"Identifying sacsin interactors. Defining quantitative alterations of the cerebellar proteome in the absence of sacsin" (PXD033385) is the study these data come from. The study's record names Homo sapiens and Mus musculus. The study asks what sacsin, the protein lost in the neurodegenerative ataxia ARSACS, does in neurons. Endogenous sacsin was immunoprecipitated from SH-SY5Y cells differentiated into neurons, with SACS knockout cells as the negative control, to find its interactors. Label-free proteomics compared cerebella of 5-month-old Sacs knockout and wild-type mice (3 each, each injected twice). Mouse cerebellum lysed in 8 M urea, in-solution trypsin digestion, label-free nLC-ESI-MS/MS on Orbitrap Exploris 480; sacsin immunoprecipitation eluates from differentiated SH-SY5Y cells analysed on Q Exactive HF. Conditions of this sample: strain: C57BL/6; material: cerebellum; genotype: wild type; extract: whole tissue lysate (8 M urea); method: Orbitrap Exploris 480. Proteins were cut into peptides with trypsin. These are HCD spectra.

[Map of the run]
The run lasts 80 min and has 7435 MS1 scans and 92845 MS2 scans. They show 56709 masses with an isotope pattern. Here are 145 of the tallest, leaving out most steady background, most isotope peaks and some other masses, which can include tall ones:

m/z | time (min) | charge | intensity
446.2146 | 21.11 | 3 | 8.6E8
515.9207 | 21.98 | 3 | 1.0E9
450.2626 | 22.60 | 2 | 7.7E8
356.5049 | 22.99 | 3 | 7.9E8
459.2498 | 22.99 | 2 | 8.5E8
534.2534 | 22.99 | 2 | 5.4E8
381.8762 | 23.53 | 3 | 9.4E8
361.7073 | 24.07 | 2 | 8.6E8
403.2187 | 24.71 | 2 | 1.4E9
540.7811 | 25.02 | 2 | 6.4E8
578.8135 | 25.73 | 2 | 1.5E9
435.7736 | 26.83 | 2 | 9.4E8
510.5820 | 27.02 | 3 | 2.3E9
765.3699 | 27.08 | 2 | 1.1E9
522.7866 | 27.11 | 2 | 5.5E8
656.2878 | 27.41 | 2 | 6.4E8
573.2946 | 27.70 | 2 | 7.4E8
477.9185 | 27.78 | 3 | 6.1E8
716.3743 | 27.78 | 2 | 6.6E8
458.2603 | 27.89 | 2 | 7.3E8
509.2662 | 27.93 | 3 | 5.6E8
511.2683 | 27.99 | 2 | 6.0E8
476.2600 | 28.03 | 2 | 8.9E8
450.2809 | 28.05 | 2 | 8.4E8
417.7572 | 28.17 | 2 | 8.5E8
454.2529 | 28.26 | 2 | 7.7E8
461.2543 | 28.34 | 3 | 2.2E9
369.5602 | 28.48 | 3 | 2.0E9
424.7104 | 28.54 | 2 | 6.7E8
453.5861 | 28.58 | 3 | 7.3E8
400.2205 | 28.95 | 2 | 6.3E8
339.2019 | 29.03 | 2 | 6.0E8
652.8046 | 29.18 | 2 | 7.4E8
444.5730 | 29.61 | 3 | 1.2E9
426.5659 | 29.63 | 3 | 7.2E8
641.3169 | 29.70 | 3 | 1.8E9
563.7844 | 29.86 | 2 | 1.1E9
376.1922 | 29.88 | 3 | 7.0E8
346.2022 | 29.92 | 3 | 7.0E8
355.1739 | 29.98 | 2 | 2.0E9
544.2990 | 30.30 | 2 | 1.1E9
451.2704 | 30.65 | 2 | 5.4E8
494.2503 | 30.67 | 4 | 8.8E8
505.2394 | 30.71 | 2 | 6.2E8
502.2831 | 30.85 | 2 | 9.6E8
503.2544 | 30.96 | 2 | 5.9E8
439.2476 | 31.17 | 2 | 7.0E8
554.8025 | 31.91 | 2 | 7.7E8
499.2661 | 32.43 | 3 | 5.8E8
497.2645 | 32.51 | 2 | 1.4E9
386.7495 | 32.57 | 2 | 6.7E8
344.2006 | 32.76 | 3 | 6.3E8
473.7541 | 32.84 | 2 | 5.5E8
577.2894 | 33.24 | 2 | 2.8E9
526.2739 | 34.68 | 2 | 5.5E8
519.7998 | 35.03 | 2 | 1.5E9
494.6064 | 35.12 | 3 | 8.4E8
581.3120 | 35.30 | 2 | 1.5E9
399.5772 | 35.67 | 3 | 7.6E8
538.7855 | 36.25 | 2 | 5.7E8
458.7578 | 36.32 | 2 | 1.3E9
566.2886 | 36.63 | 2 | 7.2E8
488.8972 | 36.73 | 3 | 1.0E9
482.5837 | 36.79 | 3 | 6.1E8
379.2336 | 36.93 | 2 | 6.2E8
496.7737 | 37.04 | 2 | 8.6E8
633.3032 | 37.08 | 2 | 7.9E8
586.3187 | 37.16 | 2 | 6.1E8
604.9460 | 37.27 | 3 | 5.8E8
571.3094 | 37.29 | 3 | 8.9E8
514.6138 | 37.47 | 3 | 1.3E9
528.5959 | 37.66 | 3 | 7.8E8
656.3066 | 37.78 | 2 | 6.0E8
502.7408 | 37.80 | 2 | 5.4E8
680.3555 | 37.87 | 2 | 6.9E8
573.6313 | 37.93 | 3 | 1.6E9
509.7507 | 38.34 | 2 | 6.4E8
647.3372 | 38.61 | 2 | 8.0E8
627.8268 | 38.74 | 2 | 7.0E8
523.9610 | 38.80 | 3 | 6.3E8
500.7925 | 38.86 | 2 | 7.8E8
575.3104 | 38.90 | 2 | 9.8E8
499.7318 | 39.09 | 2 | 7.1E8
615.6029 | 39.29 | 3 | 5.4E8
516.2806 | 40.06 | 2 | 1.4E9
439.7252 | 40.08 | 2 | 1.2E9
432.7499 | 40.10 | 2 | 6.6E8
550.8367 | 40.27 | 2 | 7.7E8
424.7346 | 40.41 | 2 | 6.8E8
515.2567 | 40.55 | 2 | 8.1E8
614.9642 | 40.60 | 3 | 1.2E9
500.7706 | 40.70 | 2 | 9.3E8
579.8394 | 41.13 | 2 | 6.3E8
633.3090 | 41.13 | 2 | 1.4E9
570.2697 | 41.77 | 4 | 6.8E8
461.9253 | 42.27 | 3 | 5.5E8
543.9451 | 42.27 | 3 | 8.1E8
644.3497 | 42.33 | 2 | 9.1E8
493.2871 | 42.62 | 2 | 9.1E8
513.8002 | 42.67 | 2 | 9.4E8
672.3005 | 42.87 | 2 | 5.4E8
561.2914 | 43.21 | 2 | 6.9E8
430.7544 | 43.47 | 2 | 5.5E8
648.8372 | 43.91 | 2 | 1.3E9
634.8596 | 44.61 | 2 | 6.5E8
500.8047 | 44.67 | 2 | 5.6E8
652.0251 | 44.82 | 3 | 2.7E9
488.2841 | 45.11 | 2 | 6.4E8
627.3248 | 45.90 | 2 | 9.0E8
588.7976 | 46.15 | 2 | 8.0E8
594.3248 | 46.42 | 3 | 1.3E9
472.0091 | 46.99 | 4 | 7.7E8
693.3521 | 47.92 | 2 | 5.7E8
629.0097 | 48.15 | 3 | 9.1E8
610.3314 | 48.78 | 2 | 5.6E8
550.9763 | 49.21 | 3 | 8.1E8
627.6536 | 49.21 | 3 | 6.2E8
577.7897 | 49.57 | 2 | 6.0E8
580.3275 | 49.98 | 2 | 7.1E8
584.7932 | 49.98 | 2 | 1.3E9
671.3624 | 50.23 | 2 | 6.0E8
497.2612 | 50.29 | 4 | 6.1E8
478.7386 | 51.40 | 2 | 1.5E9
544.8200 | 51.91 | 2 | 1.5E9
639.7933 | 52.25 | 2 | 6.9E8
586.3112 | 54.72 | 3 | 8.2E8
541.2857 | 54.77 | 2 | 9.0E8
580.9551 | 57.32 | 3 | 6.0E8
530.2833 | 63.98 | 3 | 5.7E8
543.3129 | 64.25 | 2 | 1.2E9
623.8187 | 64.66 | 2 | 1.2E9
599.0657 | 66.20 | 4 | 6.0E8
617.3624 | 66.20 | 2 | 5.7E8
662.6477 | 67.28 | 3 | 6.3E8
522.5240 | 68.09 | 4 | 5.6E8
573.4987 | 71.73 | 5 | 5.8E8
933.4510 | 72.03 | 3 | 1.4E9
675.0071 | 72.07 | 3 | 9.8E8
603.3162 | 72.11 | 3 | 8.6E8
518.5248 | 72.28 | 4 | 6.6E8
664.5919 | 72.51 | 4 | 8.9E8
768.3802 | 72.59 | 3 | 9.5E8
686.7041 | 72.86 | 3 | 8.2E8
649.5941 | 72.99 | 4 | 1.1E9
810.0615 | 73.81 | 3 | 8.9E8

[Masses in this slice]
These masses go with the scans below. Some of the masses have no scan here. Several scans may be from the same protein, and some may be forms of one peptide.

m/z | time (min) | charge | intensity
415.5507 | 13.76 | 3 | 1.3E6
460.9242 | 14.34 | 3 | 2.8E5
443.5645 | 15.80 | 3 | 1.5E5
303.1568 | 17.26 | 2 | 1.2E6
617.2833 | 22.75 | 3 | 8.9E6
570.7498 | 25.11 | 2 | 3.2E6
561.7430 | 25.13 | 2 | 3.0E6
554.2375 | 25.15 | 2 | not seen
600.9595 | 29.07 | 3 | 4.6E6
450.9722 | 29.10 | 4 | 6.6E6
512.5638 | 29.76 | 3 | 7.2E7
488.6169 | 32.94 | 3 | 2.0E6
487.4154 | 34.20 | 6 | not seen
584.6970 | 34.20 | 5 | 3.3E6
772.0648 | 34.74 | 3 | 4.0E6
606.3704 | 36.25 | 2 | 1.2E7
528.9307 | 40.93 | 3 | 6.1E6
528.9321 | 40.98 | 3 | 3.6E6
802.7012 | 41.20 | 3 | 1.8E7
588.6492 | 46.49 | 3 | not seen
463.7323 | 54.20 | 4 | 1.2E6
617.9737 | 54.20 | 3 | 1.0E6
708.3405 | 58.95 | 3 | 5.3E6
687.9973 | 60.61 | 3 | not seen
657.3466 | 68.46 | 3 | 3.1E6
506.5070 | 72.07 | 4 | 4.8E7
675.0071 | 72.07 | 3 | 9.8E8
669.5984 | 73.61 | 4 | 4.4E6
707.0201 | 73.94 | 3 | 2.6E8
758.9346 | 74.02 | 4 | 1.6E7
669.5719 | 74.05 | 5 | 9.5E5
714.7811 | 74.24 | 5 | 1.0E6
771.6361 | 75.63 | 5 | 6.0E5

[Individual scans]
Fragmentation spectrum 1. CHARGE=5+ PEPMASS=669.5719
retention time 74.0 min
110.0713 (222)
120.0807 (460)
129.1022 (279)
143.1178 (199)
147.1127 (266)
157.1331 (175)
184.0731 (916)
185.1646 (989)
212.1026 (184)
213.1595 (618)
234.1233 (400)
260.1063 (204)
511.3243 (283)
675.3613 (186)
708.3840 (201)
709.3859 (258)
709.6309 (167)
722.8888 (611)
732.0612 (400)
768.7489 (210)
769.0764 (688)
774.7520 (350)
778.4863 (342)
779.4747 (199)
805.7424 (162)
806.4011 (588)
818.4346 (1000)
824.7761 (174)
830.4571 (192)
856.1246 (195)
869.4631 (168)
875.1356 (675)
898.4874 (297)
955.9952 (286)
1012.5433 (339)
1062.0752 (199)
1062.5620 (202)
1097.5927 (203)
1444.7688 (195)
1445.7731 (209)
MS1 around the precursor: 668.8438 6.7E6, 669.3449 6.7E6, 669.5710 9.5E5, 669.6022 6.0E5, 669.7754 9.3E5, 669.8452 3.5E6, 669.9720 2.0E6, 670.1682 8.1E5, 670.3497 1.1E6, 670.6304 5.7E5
Match: LVLAGGPLGIMQAVLDHTIPYLHVREAFGQK
Reliability: leaning, 65%
Could also be: LVLAGGPLGLMQAVLDHTIPYLHVREAFGQK (doubtful, 25%)
Mass alone cannot separate the I and L versions.
From: Isovaleryl-CoA dehydrogenase, mitochondrial (Ivd, Q9JHI5)
Marked peaks for the first candidate: 110.0713 is Imm-H, 120.0807 is Imm-F, 129.1022 is y1-H2O, 147.1127 is y1, 185.1646 is a2, 212.1026 is int. GGP, 213.1595 is b2, 260.1063 is int. MQ, 511.3243 is b6, 675.3613 is y17+++, 708.3840 is y18+++, 722.8888 is y12++, 732.0612 is y19+++, 774.7520 is y20+++, 778.4863 is b9, 818.4346 is y21+++, 856.1246 is y22+++, 875.1356 is y23+++, 898.4874 is y15++, 955.9952 is y16++, 1012.5433 is y17++, 1062.0752 is y18++, 1097.5927 is y19++, 1444.7688 is y12, 1445.7731 is y26++

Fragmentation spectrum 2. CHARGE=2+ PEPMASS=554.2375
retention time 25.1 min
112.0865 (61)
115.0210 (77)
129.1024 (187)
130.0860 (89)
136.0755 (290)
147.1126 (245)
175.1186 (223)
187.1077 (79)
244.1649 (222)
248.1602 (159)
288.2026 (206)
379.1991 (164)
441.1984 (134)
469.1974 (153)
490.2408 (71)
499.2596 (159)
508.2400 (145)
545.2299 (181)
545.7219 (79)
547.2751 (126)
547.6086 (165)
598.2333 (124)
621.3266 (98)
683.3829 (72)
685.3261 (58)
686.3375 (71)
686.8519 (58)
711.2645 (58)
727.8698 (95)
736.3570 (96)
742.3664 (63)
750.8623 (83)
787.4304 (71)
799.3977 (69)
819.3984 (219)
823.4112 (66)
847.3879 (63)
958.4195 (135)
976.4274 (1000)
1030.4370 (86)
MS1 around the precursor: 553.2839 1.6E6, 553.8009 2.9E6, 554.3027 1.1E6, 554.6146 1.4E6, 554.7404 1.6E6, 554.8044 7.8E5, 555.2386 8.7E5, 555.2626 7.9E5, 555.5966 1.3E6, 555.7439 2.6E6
Match: MQ[-17.0265]EDIEMTK
Reliability: leaning, 70%
From: Excitatory amino acid transporter 2 (Slc1a2, P43006), if the peptide is right
Marked peaks: 129.1024 is y1-H2O, 130.0860 is y1-NH3, 147.1126 is y1, 248.1602 is y2, 379.1991 is y3, 508.2400 is y4, 545.2299 is parent-H2O++, 545.7219 is parent-NH3++, 621.3266 is y5, 711.2645 is b6-H2O, 736.3570 is y6, 847.3879 is y7-H2O, 958.4195 is y8-H2O, 976.4274 is y8

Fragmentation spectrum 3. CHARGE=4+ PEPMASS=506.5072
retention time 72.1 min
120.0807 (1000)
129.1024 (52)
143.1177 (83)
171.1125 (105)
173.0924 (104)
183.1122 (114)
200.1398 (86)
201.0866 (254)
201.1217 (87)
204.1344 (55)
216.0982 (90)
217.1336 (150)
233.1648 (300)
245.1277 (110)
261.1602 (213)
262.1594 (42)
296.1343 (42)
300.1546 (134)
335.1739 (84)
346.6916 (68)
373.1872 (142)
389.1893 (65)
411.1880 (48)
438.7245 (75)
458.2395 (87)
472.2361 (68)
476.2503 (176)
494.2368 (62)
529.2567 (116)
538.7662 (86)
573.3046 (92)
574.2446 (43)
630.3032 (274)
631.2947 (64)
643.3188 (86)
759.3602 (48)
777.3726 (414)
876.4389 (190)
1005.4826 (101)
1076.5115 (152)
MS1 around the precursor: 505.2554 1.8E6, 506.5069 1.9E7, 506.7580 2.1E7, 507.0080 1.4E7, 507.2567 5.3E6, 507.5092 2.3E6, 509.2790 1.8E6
Match: FLSQPFQVAEVFTGHMGK
Reliability: confident, 99%
From: ATP synthase F(1) complex catalytic subunit beta, mitochondrial (Atp5f1b, P56480)
Marked peaks: 120.0807 is Imm-F, 129.1024 is y1-H2O, 143.1177 is int. VA-CO, 171.1125 is int. VA, 173.0924 is int. AE-CO, 183.1122 is int. LS-H2O, 201.0866 is int. AE, 201.1217 is int. LS, 204.1344 is y2, 216.0982 is int. SQ, 217.1336 is int. PF-CO, 233.1648 is a2, 245.1277 is int. PF, 261.1602 is b2, 296.1343 is int. TGH, 300.1546 is int. VAE, 335.1739 is y3, 373.1872 is int. QPF, 389.1893 is y7++, 438.7245 is y8++, 458.2395 is b4-H2O, 472.2361 is y4, 476.2503 is b4, 494.2368 is y9-H2O++, 529.2567 is y5, 538.7662 is y10++, 573.3046 is b5, 630.3032 is y6, 643.3188 is y12-H2O++, 759.3602 is y7-H2O, 777.3726 is y7, 876.4389 is y8, 1005.4826 is y9, 1076.5115 is y10

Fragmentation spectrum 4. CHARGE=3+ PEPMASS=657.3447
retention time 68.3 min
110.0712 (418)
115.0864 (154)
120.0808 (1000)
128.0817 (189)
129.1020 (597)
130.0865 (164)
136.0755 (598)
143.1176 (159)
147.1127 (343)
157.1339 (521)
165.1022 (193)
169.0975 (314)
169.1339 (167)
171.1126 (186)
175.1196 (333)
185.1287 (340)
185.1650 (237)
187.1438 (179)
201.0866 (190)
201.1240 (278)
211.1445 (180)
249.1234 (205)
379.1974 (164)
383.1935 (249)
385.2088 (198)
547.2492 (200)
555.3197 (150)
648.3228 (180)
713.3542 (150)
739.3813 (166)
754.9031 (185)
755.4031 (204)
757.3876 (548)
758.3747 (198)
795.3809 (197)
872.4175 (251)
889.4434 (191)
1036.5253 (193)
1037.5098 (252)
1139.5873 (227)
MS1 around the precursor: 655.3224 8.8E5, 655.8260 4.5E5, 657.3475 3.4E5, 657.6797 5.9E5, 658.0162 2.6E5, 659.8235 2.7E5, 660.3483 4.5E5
Match: AIAELGIYPAVDPLDST[-18.0106]SR
Reliability: doubtful, 15%
Could also be: AIAELGIYPAVDPLDS[-18.0106]TSR (doubtful, 10%); AIAELGIYPAVDPLDSTS[-18.0106]R (doubtful, 10%); AIAELGIYPAVDPLD[-18.0106]STSR (doubtful, 5%)
Too few site-determining ions to place the modification firmly.
From: ATP synthase F(1) complex catalytic subunit beta, mitochondrial (Atp5f1b, P56480), if the peptide is right
Marked peaks for the first candidate: 136.0755 is Imm-Y, 157.1339 is a2, 175.1196 is y1, 185.1287 is b2, 379.1974 is y7++, 383.1935 is int. PAVD, 385.2088 is b4, 547.2492 is y5, 555.3197 is b6, 739.3813 is y7-H2O, 757.3876 is y7, 872.4175 is y8, 1139.5873 is y11

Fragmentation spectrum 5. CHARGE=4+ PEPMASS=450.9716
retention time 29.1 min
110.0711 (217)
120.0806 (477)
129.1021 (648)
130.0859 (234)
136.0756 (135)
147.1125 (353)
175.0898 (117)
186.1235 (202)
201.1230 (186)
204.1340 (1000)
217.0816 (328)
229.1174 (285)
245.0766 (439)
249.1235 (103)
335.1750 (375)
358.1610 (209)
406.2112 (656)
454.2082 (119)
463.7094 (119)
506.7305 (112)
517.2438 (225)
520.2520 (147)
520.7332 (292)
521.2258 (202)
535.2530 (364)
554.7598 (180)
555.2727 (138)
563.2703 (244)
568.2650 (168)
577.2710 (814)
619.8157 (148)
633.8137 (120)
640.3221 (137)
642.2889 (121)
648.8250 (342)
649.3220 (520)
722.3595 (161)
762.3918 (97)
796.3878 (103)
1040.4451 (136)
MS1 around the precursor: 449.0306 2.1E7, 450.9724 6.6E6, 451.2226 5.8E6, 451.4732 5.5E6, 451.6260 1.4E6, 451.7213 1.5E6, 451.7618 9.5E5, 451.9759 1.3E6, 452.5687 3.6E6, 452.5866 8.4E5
Match: IDEFPRHGSNLEAMGK
Reliability: confident, 99%
From: Acetyl-CoA acetyltransferase, cytosolic (Acat2, Q8CAY6)
Marked peaks: 110.0711 is Imm-H, 120.0806 is Imm-F, 129.1021 is y1-H2O, 130.0859 is y1-NH3, 147.1125 is y1, 186.1235 is y2-H2O, 201.1230 is a2, 204.1340 is y2, 217.0816 is int. DE-CO, 229.1174 is b2, 245.0766 is int. DE, 335.1750 is y3, 358.1610 is b3, 406.2112 is y4, 517.2438 is y5-H2O, 520.2520 is b9++, 535.2530 is y5, 563.2703 is y15+++, 568.2650 is b10-H2O++, 577.2710 is b10++, 633.8137 is b11++, 648.8250 is y12++, 649.3220 is y12++ iso1, 722.3595 is y13++

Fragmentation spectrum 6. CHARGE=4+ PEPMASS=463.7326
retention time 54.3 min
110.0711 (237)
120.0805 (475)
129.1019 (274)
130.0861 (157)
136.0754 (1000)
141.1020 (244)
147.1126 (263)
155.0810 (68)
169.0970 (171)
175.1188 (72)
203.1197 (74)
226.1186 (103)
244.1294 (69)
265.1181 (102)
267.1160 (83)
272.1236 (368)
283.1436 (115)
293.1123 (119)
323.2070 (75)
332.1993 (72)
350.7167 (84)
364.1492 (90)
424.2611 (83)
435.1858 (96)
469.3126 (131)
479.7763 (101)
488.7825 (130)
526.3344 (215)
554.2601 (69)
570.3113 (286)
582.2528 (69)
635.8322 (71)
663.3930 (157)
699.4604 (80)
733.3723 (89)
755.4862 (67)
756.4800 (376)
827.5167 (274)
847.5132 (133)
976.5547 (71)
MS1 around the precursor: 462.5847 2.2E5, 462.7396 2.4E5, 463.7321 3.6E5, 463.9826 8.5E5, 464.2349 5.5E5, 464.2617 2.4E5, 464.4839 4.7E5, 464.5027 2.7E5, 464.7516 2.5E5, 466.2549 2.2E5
Match: DGVYFMYEALHGPPKK
Reliability: confident, 99%
From: Adenylosuccinate synthetase isozyme 1 (Adss1, P28650)
Marked peaks: 110.0711 is Imm-H, 120.0805 is Imm-F, 129.1019 is y1-H2O, 130.0861 is y1-NH3, 136.0754 is Imm-Y, 147.1126 is y1, 155.0810 is int. GP, 244.1294 is a3, 265.1181 is int. YE-CO, 272.1236 is b3, 293.1123 is int. YE, 323.2070 is int. PPK, 332.1993 is y6++, 364.1492 is int. YEA, 424.2611 is y8++, 435.1858 is b4, 469.3126 is y4, 479.7763 is y9-H2O++, 488.7825 is y9++, 526.3344 is y5, 554.2601 is a5, 570.3113 is y10++, 582.2528 is b5, 635.8322 is y11++, 663.3930 is y6, 847.5132 is y8, 976.5547 is y9

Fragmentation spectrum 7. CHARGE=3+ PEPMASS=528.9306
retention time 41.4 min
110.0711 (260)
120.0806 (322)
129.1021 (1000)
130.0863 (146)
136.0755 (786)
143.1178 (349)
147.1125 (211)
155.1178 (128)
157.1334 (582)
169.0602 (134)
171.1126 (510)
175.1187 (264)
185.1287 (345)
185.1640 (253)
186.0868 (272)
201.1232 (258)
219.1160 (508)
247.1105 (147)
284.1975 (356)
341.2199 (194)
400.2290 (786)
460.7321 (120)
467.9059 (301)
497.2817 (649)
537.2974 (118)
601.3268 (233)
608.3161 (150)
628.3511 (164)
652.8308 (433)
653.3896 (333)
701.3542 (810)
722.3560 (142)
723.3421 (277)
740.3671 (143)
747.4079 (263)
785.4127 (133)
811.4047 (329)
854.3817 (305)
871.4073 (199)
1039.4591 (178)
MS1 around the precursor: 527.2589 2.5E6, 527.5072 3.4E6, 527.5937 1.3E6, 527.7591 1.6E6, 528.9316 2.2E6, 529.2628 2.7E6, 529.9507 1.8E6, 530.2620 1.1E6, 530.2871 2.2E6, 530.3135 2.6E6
Match: unidentified

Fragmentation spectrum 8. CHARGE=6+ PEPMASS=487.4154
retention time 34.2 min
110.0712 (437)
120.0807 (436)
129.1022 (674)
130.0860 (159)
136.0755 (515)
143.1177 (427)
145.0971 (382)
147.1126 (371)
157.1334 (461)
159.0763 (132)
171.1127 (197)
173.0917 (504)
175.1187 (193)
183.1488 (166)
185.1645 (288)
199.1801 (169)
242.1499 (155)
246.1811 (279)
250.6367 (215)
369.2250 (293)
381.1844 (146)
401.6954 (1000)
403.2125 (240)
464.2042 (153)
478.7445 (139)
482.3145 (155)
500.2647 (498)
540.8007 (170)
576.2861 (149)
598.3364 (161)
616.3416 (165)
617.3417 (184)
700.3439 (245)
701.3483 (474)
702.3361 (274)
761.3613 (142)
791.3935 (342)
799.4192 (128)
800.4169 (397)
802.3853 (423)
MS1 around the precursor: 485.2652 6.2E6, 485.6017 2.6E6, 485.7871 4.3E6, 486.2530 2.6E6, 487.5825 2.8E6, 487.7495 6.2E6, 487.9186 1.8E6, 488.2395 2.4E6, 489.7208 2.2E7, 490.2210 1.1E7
Match: ALQSPEHHIDPIYEDRVYQKPPMR
Reliability: tentative, 60%
From: Catenin delta-2 (Ctnnd2, O35927), if the peptide is right
Marked peaks: 110.0712 is Imm-H, 136.0755 is Imm-Y, 157.1334 is a2, 175.1187 is y1, 250.6367 is y4++, 403.2125 is y3, 500.2647 is y4, 701.3483 is y11-NH3++, 791.3935 is y12++

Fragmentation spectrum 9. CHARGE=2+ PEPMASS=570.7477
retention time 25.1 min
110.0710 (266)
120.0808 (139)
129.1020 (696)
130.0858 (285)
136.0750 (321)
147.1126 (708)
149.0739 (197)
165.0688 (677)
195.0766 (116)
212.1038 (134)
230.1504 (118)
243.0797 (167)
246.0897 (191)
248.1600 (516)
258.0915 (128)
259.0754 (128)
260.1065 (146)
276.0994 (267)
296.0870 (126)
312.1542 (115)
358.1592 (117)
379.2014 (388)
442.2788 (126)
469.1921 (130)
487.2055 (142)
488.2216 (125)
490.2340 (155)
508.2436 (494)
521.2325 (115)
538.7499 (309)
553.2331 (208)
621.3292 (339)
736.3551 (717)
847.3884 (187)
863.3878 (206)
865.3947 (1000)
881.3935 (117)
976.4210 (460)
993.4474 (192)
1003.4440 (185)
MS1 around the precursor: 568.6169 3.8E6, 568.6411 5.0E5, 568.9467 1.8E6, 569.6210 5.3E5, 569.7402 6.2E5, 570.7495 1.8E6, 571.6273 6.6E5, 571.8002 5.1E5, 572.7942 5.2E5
Match: M[+15.9949]QEDIEMTK
Reliability: confident, 99%
From: Excitatory amino acid transporter 2 (Slc1a2, P43006)
Marked peaks: 129.1020 is y1-H2O, 130.0858 is y1-NH3, 147.1126 is y1, 212.1038 is b2-CH4SO, 230.1504 is y2-H2O, 248.1600 is y2, 258.0915 is b2-H2O, 259.0754 is b2-NH3, 276.0994 is b2, 358.1592 is int. EDI, 379.2014 is y3, 487.2055 is int. EDIE, 488.2216 is y8-H2O++, 490.2340 is y4-H2O, 508.2436 is y4, 538.7499 is parent-CH4SO++, 621.3292 is y5, 736.3551 is y6, 847.3884 is y7-H2O, 865.3947 is y7, 976.4210 is y8-NH3, 993.4474 is y8

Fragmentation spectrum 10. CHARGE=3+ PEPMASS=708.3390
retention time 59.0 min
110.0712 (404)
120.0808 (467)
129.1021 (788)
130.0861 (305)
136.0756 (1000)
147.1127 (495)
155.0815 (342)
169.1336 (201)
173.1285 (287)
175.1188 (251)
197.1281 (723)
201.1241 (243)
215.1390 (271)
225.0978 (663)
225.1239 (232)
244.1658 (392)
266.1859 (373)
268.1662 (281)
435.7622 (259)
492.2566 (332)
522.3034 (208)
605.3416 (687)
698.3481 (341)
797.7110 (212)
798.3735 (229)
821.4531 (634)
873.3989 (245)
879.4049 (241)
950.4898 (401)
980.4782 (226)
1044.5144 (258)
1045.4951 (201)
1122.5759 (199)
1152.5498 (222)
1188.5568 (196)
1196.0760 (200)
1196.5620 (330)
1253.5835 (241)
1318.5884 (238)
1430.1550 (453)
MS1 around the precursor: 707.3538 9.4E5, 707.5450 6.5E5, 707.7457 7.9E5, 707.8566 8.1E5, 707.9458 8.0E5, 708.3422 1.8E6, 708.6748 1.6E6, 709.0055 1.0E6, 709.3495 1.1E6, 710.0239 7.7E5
Match: QAPYENLNDQELGEYLAR
Reliability: tentative, 60%
From: Secretogranin-2 (Scg2, Q03517), if the peptide is right
Marked peaks: 136.0756 is Imm-Y, 175.1188 is y1, 522.3034 is y4, 798.3735 is b7-H2O, 821.4531 is y7, 950.4898 is y8

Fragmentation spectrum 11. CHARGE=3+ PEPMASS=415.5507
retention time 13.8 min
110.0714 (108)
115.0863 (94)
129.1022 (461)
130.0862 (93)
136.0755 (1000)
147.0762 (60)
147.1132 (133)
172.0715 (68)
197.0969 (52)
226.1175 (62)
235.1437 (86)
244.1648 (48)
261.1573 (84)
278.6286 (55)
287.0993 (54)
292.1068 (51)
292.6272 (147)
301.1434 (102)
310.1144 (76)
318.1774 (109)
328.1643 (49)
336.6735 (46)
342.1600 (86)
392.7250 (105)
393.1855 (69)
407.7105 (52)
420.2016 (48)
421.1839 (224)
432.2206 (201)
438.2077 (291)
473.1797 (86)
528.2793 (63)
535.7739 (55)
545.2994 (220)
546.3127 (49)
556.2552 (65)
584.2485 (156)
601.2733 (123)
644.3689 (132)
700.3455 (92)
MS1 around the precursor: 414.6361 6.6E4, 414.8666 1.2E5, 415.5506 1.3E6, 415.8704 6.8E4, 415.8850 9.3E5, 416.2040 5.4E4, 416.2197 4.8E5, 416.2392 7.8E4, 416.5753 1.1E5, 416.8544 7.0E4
Match: KGDHYVLNGNK
Reliability: confident, 99%
From: Isovaleryl-CoA dehydrogenase, mitochondrial (Ivd, Q9JHI5)
Marked peaks: 110.0714 is Imm-H, 129.1022 is y1-H2O, 130.0862 is y1-NH3, 136.0755 is Imm-Y, 147.1132 is y1, 172.0715 is int. NG, 261.1573 is y2, 292.6272 is b5-NH3++, 301.1434 is b5++, 310.1144 is int. GDH, 318.1774 is y3, 342.1600 is b6-NH3++, 420.2016 is b4-H2O, 421.1839 is b4-NH3, 432.2206 is y4, 438.2077 is b4, 473.1797 is int. GDHY, 528.2793 is y5-NH3, 545.2994 is y5, 584.2485 is b5-NH3, 601.2733 is b5, 644.3689 is y6, 700.3455 is b6

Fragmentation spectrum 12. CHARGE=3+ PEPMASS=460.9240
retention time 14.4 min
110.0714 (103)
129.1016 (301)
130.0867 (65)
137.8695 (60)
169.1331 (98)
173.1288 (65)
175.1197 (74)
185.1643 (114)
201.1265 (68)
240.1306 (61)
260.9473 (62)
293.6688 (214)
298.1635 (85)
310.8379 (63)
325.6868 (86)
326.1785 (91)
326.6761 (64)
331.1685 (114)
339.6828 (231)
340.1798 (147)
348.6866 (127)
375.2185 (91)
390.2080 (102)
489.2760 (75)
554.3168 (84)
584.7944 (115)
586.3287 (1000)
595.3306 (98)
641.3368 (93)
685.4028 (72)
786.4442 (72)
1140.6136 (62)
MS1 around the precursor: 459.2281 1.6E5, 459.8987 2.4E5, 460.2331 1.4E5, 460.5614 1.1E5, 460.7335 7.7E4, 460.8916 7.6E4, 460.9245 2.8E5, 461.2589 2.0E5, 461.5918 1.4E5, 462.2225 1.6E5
Match: KLESHTVPVQSR
Reliability: confident, 99%
From: DNA (cytosine-5)-methyltransferase 1 (Dnmt1, P13864)
Marked peaks: 110.0714 is Imm-H, 175.1197 is y1, 293.6688 is y5++, 298.1635 is b5++, 339.6828 is b6-H2O++, 348.6866 is b6++, 390.2080 is y3, 489.2760 is y4, 586.3287 is y5, 685.4028 is y6, 786.4442 is y7

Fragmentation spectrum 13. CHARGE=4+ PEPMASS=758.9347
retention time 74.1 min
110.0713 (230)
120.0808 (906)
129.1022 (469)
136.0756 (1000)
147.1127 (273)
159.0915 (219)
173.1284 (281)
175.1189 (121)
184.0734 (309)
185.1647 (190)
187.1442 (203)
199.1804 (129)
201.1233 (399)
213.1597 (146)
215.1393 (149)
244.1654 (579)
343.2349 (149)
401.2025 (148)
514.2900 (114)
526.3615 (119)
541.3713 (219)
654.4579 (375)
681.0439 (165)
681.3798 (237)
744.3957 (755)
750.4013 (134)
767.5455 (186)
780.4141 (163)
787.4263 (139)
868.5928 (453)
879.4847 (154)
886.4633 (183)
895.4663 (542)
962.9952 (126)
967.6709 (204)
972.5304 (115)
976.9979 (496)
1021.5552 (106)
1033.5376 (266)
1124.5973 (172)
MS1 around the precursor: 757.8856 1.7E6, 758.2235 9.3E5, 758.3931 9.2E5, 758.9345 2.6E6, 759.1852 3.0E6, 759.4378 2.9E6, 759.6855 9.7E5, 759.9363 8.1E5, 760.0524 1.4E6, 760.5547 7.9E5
Match: SLAEIVKKDDFVLDSEYLVTLLVVVPK
Reliability: confident, 99%
From: V-type proton ATPase subunit C 1 (Atp6v1c1, Q9Z1G3)
Marked peaks: 120.0808 is Imm-F, 129.1022 is y1-H2O, 136.0756 is Imm-Y, 147.1127 is y1, 173.1284 is a2, 185.1647 is int. IV-CO, 187.1442 is int. TL-CO, 201.1233 is b2, 213.1597 is int. IV, 215.1393 is int. TL, 244.1654 is y2, 343.2349 is y3, 401.2025 is b4, 514.2900 is b5, 541.3713 is y5, 654.4579 is y6, 767.5455 is y7, 787.4263 is b14++, 868.5928 is y8, 886.4633 is b16-H2O++, 895.4663 is b16++, 967.6709 is y9, 976.9979 is b17++, 1033.5376 is b18++, 1124.5973 is b20-H2O++

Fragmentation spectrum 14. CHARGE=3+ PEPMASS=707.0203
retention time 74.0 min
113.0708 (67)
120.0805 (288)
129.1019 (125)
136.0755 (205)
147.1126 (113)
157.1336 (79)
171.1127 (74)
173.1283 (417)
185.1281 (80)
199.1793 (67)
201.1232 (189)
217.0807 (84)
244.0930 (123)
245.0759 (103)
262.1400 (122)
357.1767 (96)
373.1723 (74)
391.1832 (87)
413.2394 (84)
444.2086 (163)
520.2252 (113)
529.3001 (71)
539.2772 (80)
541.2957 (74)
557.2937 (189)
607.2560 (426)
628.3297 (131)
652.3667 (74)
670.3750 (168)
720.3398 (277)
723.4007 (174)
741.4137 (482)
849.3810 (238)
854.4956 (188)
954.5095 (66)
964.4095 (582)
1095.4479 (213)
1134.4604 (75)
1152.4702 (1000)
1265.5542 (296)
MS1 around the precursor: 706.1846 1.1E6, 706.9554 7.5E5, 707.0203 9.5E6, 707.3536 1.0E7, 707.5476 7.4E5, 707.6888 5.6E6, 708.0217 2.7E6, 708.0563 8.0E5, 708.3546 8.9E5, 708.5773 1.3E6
Match: SLQDIIAILGMDELSEEDK
Reliability: confident, 99%
From: ATP synthase F(1) complex catalytic subunit beta, mitochondrial (Atp5f1b, P56480)
Marked peaks: 129.1019 is y1-H2O, 147.1126 is y1, 157.1336 is int. IA-CO, 171.1127 is int. LG, 173.1283 is a2, 185.1281 is int. IA, 201.1232 is b2, 217.0807 is int. SE, 244.0930 is int. QD, 245.0759 is int. DE, 262.1400 is y2, 357.1767 is int. LQD, 373.1723 is y3-H2O, 391.1832 is y3, 413.2394 is int. DIIA, 444.2086 is b4, 520.2252 is y4, 529.3001 is a5, 539.2772 is b5-H2O, 557.2937 is b5, 607.2560 is y5, 652.3667 is b6-H2O, 670.3750 is b6, 720.3398 is y6, 723.4007 is b7-H2O, 741.4137 is b7, 849.3810 is y7, 854.4956 is b8, 964.4095 is y8, 1095.4479 is y9, 1134.4604 is y10-H2O, 1152.4702 is y10, 1265.5542 is y11

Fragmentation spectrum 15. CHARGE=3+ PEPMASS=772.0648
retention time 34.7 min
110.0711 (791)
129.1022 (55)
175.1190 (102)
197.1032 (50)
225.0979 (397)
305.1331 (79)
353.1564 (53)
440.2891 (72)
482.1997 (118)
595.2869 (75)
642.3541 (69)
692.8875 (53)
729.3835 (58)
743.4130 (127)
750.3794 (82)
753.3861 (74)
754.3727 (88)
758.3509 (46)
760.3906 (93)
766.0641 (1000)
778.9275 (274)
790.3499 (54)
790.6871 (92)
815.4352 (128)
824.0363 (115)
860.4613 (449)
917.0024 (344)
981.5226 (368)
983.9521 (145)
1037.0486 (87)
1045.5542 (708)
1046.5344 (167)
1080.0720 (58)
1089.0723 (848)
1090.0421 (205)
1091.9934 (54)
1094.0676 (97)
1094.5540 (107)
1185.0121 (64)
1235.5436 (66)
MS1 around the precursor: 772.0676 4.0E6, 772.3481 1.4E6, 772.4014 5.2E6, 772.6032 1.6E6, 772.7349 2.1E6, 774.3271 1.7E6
Match: HSQELYATATLQRPGSLAAGSR
Reliability: fairly confident, 90%
From: Catenin delta-2 (Ctnnd2, O35927)
Marked peaks: 110.0711 is Imm-H, 175.1190 is y1, 197.1032 is a2, 225.0979 is b2, 353.1564 is b3, 482.1997 is b4, 595.2869 is b5, 692.8875 is y14++, 743.4130 is y15++, 750.3794 is b13++, 758.3509 is b6, 766.0641 is parent-H2O+++, 778.9275 is y16++, 815.4352 is y9, 860.4613 is y17++, 917.0024 is y18++, 981.5226 is y19++, 1037.0486 is y20-NH3++, 1045.5542 is y20++, 1080.0720 is y21-H2O++, 1089.0723 is y21++

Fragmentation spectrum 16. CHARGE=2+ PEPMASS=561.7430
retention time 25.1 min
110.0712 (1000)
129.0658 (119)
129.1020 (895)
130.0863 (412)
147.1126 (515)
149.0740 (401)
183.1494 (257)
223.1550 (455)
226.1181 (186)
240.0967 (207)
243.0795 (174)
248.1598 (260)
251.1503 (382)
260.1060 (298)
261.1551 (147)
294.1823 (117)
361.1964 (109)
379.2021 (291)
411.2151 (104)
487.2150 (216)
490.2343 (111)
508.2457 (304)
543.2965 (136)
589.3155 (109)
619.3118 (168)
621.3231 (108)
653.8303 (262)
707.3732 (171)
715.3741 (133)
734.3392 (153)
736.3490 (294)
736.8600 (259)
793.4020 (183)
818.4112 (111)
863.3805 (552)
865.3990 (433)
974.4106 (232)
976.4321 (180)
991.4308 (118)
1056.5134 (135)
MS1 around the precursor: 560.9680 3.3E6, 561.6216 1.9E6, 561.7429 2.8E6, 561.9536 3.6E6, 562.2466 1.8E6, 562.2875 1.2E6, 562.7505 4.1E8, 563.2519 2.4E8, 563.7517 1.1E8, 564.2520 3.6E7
Match: MQEDIE[-18.0106]M[+15.9949]TK
Reliability: leaning, 75%
Could also be: MQEDIEM[+15.9949]T[-18.0106]K (doubtful, 10%)
Too few site-determining ions to place the modification firmly.
From: Excitatory amino acid transporter 2 (Slc1a2, P43006)
Marked peaks for the first candidate: 129.1020 is y1-H2O, 130.0863 is y1-NH3, 147.1126 is y1, 243.0795 is b2-NH3, 248.1598 is y2, 260.1060 is b2, 487.2150 is y8-H2O++, 619.3118 is y5, 734.3392 is y6, 863.3805 is y7, 974.4106 is y8-NH3, 991.4308 is y8

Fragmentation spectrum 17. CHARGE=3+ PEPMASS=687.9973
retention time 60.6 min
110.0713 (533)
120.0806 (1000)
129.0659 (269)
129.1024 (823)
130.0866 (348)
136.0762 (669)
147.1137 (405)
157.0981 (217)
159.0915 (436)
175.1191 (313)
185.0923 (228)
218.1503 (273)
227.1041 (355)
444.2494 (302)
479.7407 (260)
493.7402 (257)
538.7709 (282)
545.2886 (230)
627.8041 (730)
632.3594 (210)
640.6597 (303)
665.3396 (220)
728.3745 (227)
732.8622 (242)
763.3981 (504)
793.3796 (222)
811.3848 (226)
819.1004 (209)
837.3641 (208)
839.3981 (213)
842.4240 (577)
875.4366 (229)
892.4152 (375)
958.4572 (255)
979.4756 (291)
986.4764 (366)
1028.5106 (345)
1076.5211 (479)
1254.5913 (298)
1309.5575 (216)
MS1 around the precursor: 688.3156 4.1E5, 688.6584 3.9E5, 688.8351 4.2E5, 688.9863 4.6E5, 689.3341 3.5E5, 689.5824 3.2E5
Match: KYRDFEFPSEMTGIWR
Reliability: fairly confident, 90%
From: Chloride intracellular channel protein 6 (Clic6, Q8BHB9)
Marked peaks: 120.0806 is Imm-F, 136.0762 is Imm-Y, 159.0915 is Imm-W, 175.1191 is y1, 493.7402 is b7++, 538.7709 is y9++, 545.2886 is b4-H2O, 632.3594 is y5, 763.3981 is y6, 839.3981 is b6, 958.4572 is y15-H2O++, 979.4756 is y8, 986.4764 is b7, 1076.5211 is y9

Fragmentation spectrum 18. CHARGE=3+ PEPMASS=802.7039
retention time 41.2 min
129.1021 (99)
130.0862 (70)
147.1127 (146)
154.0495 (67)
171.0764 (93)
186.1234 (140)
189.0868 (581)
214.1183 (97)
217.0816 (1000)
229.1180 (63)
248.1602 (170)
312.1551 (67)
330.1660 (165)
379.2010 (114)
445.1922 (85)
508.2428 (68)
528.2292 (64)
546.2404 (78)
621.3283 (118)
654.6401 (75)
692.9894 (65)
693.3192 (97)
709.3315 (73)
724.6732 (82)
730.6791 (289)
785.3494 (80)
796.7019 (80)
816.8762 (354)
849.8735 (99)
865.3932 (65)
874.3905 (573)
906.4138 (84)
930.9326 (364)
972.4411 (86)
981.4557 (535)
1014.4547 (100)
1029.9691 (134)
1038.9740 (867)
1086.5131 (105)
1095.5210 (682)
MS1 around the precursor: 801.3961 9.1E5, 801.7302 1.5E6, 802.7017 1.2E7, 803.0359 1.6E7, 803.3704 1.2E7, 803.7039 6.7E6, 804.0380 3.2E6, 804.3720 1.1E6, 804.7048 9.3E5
Relative to scan 9, the neutral mass is about 1265.61 Da heavier. Shared peaks include scan 9's y1, y2, y3, y4, y5 and y7.
Match: SELDTIDSQHRMQEDIEMTK
Reliability: confident, 99%
From: Excitatory amino acid transporter 2 (Slc1a2, P43006)
Marked peaks: 129.1021 is y1-H2O, 130.0862 is y1-NH3, 147.1127 is y1, 189.0868 is a2, 217.0816 is b2, 229.1180 is int. LD, 248.1602 is y2, 312.1551 is b3-H2O, 330.1660 is b3, 379.2010 is y3, 445.1922 is b4, 508.2428 is y4, 528.2292 is b5-H2O, 546.2404 is b5, 621.3283 is y5, 709.3315 is y11++, 730.6791 is y18+++, 796.7019 is parent-H2O+++, 816.8762 is y13++, 865.3932 is y7, 874.3905 is y14++, 930.9326 is y15++, 981.4557 is y16++, 1014.4547 is b17++, 1029.9691 is y17-H2O++, 1038.9740 is y17++, 1086.5131 is y18-H2O++, 1095.5210 is y18++

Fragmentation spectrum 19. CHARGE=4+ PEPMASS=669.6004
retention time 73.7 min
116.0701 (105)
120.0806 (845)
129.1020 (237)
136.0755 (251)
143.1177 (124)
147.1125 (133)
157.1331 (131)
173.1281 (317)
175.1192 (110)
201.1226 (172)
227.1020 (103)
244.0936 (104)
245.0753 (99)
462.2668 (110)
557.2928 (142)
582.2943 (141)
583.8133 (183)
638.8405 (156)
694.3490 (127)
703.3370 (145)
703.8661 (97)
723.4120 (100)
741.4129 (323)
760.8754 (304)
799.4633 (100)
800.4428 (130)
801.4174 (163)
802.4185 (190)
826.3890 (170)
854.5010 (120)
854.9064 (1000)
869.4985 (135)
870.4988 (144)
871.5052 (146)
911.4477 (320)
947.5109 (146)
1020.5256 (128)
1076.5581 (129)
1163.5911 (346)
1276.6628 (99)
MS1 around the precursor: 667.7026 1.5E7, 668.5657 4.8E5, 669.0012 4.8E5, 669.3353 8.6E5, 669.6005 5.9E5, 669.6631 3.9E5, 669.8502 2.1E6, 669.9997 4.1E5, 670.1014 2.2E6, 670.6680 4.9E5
Against scan 14, the neutral mass is about 556.33 Da heavier. Recurring here: scan 14's b2, b5, b7 and b8. Shifted by that mass: scan 14's y3 to 947.5109 (y8 here), y4 to 1076.5581 (y9 here), y5 to 1163.5911 (y10 here), y6 to 1276.6628 (y11 here).
Match: SLQDIIAILGMDELSEEDKLTVSR
Reliability: confident, 99%
From: ATP synthase F(1) complex catalytic subunit beta, mitochondrial (Atp5f1b, P56480)
Marked peaks: 173.1281 is a2, 175.1192 is y1, 201.1226 is b2, 244.0936 is int. QD, 245.0753 is int. DE, 462.2668 is y4, 557.2928 is b5, 582.2943 is y10++, 638.8405 is y11++, 741.4129 is b7, 760.8754 is y13++, 826.3890 is y14++, 854.5010 is b8, 854.9064 is y15++, 911.4477 is y16++, 947.5109 is y8, 1076.5581 is y9, 1163.5911 is y10, 1276.6628 is y11

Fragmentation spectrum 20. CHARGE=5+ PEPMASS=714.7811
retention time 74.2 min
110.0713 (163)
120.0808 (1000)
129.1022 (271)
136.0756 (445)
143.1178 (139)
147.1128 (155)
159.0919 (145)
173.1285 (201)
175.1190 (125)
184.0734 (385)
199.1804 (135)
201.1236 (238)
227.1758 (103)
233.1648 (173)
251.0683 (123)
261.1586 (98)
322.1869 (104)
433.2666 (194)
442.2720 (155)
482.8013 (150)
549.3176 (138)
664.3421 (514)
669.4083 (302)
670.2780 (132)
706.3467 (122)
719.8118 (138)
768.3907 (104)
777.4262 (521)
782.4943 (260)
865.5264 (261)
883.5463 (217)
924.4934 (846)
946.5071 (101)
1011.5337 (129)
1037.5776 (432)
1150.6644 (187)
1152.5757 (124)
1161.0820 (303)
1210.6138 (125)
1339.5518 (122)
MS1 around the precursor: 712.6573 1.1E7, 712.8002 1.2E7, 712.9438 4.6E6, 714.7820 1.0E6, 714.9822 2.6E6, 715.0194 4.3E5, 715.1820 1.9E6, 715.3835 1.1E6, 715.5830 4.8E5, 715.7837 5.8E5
Match: ARVALTGLTVAEYFRDQEGQDVLLFIDNIFR
Reliability: fairly confident, 90%
From: ATP synthase F(1) complex catalytic subunit beta, mitochondrial (Atp5f1b, P56480)
Marked peaks: 120.0808 is Imm-F, 136.0756 is Imm-Y, 173.1285 is int. TV-CO, 175.1190 is y1, 199.1804 is int. LL-CO, 201.1236 is int. TV, 227.1758 is int. LL, 233.1648 is int. LF-CO, 261.1586 is int. LF, 322.1869 is y2, 433.2666 is b9-H2O++, 442.2720 is b9++, 482.8013 is b10-H2O++, 549.3176 is y4, 664.3421 is y5, 669.4083 is b7, 777.4262 is y6, 782.4943 is b8, 865.5264 is b9-H2O, 924.4934 is y7, 946.5071 is b17++, 1037.5776 is y8, 1150.6644 is y9, 1152.5757 is b21-NH3++, 1161.0820 is b21++, 1210.6138 is b22++

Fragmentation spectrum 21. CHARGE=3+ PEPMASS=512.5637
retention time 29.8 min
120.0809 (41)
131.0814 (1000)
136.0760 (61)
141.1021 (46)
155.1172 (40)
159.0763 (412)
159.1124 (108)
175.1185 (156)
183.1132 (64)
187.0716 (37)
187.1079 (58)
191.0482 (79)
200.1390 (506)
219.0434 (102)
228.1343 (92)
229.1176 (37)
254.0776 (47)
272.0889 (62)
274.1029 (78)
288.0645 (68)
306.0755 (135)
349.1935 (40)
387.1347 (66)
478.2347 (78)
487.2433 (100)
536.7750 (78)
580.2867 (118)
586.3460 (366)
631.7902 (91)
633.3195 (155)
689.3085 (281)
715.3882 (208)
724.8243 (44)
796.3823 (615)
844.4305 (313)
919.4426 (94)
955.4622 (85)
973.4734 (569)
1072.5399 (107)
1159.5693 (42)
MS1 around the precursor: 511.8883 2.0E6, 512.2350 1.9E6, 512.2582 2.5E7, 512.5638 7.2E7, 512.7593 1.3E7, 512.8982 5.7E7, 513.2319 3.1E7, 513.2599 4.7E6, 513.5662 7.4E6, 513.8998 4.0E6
Match: SADCSVEEEPWKR
Reliability: confident, 99%
From: Excitatory amino acid transporter 2 (Slc1a2, P43006)
Marked peaks: 131.0814 is a2, 159.0763 is b2, 159.1124 is int. SV-CO, 175.1185 is y1, 187.0716 is int. AD, 187.1079 is int. SV, 191.0482 is int. CS, 219.0434 is int. DC, 229.1176 is int. VE, 274.1029 is b3, 288.0645 is int. DCS-H2O, 306.0755 is int. DCS, 349.1935 is y5-H2O++, 478.2347 is y7-H2O++, 487.2433 is y7++, 536.7750 is y8++, 580.2867 is y9++, 586.3460 is y4, 631.7902 is y10++, 689.3085 is y11++, 715.3882 is y5, 724.8243 is y12++, 844.4305 is y6, 955.4622 is y7-H2O, 973.4734 is y7, 1072.5399 is y8, 1159.5693 is y9

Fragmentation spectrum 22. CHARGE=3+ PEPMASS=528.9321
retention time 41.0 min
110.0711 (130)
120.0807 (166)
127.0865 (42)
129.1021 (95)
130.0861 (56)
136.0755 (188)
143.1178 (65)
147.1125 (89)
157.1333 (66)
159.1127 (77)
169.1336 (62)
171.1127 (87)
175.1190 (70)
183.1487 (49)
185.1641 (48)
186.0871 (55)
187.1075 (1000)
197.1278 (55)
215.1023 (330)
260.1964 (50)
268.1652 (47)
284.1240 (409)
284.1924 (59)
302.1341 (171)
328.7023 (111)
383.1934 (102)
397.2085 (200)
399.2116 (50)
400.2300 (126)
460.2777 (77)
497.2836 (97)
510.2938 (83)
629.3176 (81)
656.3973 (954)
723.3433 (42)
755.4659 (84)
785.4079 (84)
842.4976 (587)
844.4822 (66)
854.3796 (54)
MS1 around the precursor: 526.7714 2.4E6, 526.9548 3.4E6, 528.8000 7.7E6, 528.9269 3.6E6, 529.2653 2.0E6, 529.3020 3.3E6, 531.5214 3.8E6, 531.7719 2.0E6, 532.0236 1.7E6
Match: VALVYGQMN[-17.0265]EPPGAR
Reliability: doubtful, 35%
From: ATP synthase F(1) complex catalytic subunit beta, mitochondrial (Atp5f1b, P56480), if the peptide is right
Marked peaks: 136.0755 is Imm-Y, 143.1178 is a2, 171.1127 is b2, 175.1190 is y1, 284.1924 is b3, 400.2300 is y4, 497.2836 is y5, 723.3433 is y7, 854.3796 is y8

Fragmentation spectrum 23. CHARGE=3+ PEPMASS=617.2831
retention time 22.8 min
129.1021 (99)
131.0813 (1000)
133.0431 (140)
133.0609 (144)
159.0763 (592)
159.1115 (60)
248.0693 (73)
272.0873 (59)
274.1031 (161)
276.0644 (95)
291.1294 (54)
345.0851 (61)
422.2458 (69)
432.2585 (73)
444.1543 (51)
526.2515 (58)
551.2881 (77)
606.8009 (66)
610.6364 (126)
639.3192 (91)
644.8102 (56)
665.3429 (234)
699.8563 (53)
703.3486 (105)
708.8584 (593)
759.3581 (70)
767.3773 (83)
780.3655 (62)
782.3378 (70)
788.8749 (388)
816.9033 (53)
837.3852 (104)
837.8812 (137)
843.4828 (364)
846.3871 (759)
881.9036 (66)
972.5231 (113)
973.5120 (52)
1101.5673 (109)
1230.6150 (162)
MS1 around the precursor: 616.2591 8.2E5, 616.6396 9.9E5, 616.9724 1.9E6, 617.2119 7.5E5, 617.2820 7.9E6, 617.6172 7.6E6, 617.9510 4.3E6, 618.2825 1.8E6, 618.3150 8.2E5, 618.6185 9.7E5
Relative to scan 21, the neutral mass is about 314.16 Da heavier. Recurring here: scan 21's b2 and b3. Shifted by that mass, divided by the ion's charge: scan 21's y10++ to 788.8749 (y12++ here), y11++ to 846.3871 (y13++ here), y12++ to 881.9036 (y14++ here).
Match: SADC[+57.0215]SVEEEPWKREK
Reliability: confident, 99%
From: Excitatory amino acid transporter 2 (Slc1a2, P43006)
Marked peaks: 129.1021 is y1-H2O, 131.0813 is a2, 133.0431 is Imm-C(cam), 159.0763 is b2, 248.0693 is int. C[+57.0215]S, 274.1031 is b3, 276.0644 is int. DC[+57.0215], 422.2458 is y6++, 432.2585 is y3, 526.2515 is y12+++, 551.2881 is y8++, 606.8009 is y9-H2O++, 665.3429 is y10++, 699.8563 is y11-H2O++, 708.8584 is y11++, 780.3655 is y12-NH3++, 788.8749 is y12++, 837.3852 is y13-H2O++, 837.8812 is y13-NH3++, 843.4828 is y6, 846.3871 is y13++, 881.9036 is y14++, 972.5231 is y7, 1101.5673 is y8, 1230.6150 is y9

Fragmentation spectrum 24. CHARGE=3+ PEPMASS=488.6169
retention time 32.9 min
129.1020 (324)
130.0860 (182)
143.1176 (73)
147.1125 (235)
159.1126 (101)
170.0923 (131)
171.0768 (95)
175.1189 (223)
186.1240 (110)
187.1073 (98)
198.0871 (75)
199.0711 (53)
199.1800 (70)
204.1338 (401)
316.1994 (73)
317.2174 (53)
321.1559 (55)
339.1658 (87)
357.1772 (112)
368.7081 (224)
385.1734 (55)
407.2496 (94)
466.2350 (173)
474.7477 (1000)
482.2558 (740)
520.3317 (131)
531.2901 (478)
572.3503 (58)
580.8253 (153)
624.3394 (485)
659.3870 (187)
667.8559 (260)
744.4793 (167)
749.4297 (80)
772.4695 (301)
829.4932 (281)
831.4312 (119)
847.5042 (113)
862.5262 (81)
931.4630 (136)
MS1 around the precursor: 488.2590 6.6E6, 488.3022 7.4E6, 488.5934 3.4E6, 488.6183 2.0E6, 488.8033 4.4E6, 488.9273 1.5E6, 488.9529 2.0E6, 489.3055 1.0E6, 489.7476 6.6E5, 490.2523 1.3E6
Match: RHLLLGSDNGIIR
Reliability: fairly confident, 90%
From: WD repeat-containing protein 81 (Wdr81, Q5ND34)
Marked peaks: 175.1189 is y1, 317.2174 is b5++, 407.2496 is b3, 520.3317 is b4, 572.3503 is y5, 831.4312 is y8
Likely also present: ILREFLGK (2+, m/z 488.30): 147.1125 is y1, 204.1338 is y2, 659.3870 is b5, 749.4297 is y6, 772.4695 is b6, 829.4932 is b7

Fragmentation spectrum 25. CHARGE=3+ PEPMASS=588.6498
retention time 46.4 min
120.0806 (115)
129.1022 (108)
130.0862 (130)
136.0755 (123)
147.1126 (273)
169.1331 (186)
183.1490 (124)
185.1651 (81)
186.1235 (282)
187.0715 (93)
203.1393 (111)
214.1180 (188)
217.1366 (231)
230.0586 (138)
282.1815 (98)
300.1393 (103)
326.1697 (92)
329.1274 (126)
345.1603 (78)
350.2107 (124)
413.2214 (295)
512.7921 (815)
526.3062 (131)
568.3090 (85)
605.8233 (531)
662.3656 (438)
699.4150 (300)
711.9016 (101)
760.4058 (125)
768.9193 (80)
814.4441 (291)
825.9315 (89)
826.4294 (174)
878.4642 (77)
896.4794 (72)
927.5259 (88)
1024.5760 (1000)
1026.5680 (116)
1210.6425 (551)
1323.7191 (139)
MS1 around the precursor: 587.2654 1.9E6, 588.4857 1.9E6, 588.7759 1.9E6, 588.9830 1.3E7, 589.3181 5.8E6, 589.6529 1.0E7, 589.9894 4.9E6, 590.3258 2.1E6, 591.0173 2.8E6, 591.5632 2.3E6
Match: IMN[-17.0265]VIGEPIDERGPIK
Reliability: leaning, 75%
From: ATP synthase F(1) complex catalytic subunit beta, mitochondrial (Atp5f1b, P56480), if the peptide is right
Marked peaks: 129.1022 is y1-H2O, 130.0862 is y1-NH3, 147.1126 is y1, 187.0715 is int. GE, 217.1366 is a2, 326.1697 is int. PID, 350.2107 is y6++, 512.7921 is y9++, 568.3090 is y10-H2O++, 605.8233 is y11++, 662.3656 is y12++, 699.4150 is y6, 711.9016 is y13++, 760.4058 is y14++, 814.4441 is y7, 825.9315 is y15++, 826.4294 is y15++ iso1, 927.5259 is y8, 1024.5760 is y9, 1210.6425 is y11, 1323.7191 is y12

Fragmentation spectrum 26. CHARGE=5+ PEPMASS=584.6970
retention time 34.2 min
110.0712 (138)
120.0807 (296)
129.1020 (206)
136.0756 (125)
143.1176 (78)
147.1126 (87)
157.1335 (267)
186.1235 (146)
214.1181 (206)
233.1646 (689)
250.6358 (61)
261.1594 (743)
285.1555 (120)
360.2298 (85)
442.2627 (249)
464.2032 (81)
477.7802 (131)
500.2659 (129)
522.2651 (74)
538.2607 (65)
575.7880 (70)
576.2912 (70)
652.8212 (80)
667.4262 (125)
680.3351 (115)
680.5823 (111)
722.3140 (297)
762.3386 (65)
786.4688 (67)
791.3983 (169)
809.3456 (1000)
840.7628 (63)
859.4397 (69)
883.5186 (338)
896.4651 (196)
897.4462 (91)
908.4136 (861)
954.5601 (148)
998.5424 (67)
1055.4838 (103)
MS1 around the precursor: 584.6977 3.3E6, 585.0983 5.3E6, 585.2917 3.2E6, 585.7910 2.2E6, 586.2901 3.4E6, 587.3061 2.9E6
Match: ALQSPEHHIDPIYEDRVYQKPPMR
Reliability: tentative, 60%
From: Catenin delta-2 (Ctnnd2, O35927), if the peptide is right
Marked peaks: 110.0712 is Imm-H, 136.0756 is Imm-Y, 157.1335 is a2, 250.6358 is y4++, 500.2659 is y4, 522.2651 is y21^5, 791.3983 is y12++, 840.7628 is y20+++, 896.4651 is y14++

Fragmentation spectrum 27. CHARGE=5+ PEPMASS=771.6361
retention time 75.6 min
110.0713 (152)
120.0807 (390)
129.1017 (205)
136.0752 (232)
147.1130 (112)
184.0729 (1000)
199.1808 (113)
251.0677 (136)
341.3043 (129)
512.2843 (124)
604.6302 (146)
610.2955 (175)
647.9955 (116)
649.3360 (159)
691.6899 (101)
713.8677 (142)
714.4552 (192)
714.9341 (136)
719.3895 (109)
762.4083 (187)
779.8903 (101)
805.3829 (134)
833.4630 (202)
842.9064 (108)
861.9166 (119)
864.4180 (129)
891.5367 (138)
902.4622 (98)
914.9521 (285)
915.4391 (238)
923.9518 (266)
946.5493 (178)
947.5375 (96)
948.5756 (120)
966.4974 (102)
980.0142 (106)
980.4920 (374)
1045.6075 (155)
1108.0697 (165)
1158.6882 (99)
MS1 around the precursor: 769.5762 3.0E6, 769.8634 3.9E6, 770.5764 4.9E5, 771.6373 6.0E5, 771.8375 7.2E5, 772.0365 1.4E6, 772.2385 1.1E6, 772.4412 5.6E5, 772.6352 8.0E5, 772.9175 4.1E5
Match: ASGRLGTRAMVYYMSTTIIAAVLGVILVLAIHPGNPK
Reliability: fairly confident, 90%
From: Excitatory amino acid transporter 2 (Slc1a2, P43006)
Marked peaks: 110.0713 is Imm-H, 129.1017 is y1-H2O, 136.0752 is Imm-Y, 147.1130 is y1, 512.2843 is y5, 649.3360 is y6, 691.6899 is b19+++, 713.8677 is b13++, 833.4630 is y8, 864.4180 is b16-H2O++, 914.9521 is b17-H2O++, 915.4391 is b17-NH3++, 923.9518 is b17++, 946.5493 is y9, 980.4920 is b18++, 1045.6075 is y10, 1108.0697 is b21++, 1158.6882 is y11

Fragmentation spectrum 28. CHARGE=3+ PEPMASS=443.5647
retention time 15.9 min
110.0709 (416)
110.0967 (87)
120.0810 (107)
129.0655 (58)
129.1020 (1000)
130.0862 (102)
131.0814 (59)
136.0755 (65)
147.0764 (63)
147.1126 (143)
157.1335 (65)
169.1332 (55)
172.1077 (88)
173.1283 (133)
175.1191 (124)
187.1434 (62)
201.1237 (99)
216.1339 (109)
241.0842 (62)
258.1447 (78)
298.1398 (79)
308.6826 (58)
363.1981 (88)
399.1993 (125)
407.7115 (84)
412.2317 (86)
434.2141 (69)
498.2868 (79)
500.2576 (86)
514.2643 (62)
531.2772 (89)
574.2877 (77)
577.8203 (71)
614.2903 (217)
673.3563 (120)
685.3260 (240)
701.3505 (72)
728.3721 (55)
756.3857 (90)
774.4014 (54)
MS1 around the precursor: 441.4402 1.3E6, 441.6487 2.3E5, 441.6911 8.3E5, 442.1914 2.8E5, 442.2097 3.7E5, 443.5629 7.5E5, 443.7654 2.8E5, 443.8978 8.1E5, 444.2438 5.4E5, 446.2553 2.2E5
Match: SKLDSLASDHQK
Reliability: confident, 99%
From: CAP-Gly domain-containing linker protein 2 (Clip2, Q9Z0H8)
Marked peaks: 110.0709 is Imm-H, 129.1020 is y1-H2O, 130.0862 is y1-NH3, 147.1126 is y1, 216.1339 is b2, 258.1447 is y2-NH3, 412.2317 is y3, 531.2772 is b5, 614.2903 is y5, 685.3260 is y6

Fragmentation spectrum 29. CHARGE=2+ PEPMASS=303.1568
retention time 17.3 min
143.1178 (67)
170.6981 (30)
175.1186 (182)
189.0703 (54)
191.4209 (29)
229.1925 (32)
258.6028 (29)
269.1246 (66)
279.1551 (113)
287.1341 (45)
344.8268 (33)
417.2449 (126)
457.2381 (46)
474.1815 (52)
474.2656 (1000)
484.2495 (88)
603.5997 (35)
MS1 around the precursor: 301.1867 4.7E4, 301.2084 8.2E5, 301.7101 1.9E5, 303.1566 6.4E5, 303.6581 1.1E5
Match: MVGGGGK
Reliability: tentative, 45%
Could also be: MGVGGGK (doubtful, 10%)
Two adjacent residues could be the other way round.
From: Histone PARylation factor 1 (Hpf1, Q8CFE2), if the peptide is right
Marked peaks for the first candidate: 457.2381 is y6-NH3, 474.2656 is y6

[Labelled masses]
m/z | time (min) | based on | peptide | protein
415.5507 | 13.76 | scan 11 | KGDHYVLNGNK | Ivd
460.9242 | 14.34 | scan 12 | KLESHTVPVQSR | Dnmt1
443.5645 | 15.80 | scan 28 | SKLDSLASDHQK | Clip2
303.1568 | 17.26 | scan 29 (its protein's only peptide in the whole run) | MVGGGGK (only a guess) | Hpf1, if the peptide is right (rests on one peptide)
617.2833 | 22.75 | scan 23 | SADC[+57.0215]SVEEEPWKREK | Slc1a2
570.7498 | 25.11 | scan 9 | M[+15.9949]QEDIEMTK | Slc1a2
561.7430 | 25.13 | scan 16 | MQEDIE[-18.0106]M[+15.9949]TK (site uncertain) | Slc1a2
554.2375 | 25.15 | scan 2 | MQ[-17.0265]EDIEMTK (uncertain) | Slc1a2, if the peptide is right
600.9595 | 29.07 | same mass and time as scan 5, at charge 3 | IDEFPRHGSNLEAMGK | Acat2
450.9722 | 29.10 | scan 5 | IDEFPRHGSNLEAMGK | Acat2
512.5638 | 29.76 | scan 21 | SADCSVEEEPWKR | Slc1a2
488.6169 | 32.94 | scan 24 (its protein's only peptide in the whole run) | RHLLLGSDNGIIR | Wdr81 (rests on one peptide)
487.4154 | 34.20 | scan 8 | ALQSPEHHIDPIYEDRVYQKPPMR (uncertain) | Ctnnd2, if the peptide is right
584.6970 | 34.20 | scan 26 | ALQSPEHHIDPIYEDRVYQKPPMR (uncertain) | Ctnnd2, if the peptide is right
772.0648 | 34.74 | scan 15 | HSQELYATATLQRPGSLAAGSR | Ctnnd2
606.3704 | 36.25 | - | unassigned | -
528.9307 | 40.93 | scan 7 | unassigned | -
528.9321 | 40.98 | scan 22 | VALVYGQMN[-17.0265]EPPGAR (only a guess) | Atp5f1b, if the peptide is right
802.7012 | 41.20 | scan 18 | SELDTIDSQHRMQEDIEMTK | Slc1a2
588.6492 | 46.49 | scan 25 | IMN[-17.0265]VIGEPIDERGPIK (uncertain) | Atp5f1b, if the peptide is right
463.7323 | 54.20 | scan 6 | DGVYFMYEALHGPPKK | Adss1
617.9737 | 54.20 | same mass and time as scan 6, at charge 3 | DGVYFMYEALHGPPKK | Adss1
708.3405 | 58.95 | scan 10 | QAPYENLNDQELGEYLAR (uncertain) | Scg2, if the peptide is right
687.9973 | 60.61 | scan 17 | KYRDFEFPSEMTGIWR | Clic6
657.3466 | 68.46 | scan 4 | AIAELGIYPAVDPLDST[-18.0106]SR (only a guess) | Atp5f1b, if the peptide is right
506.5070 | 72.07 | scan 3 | FLSQPFQVAEVFTGHMGK | Atp5f1b
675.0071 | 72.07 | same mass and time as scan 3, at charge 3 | FLSQPFQVAEVFTGHMGK | Atp5f1b
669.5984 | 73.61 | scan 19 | SLQDIIAILGMDELSEEDKLTVSR | Atp5f1b
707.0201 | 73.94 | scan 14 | SLQDIIAILGMDELSEEDK | Atp5f1b
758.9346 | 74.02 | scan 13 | SLAEIVKKDDFVLDSEYLVTLLVVVPK | Atp6v1c1
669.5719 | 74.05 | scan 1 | LVLAGGPLGIMQAVLDHTIPYLHVREAFGQK (I or L uncertain) | Ivd
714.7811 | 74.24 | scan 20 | ARVALTGLTVAEYFRDQEGQDVLLFIDNIFR | Atp5f1b
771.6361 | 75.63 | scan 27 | ASGRLGTRAMVYYMSTTIIAAVLGVILVLAIHPGNPK | Slc1a2

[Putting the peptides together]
- Scans 1 and 11: 2 peptides of Isovaleryl-CoA dehydrogenase, mitochondrial (Ivd, Q9JHI5). These scans cover residues 184-194 and 286-316 of its 424 residues.
- Scans 3, 14, 19 and 20: 4 peptides of ATP synthase F(1) complex catalytic subunit beta, mitochondrial (Atp5f1b, P56480). These scans cover residues 280-310, 433-456 and 463-480 of its 529 residues. Scans 4, 22 and 25 may belong here too.
- Scans 9, 16, 18, 21, 23 and 27: 5 peptides of Excitatory amino acid transporter 2 (Slc1a2, P43006). These scans cover residues 112-148, 498-517 and 558-572 of its 572 residues. Scan 2 may belong here too.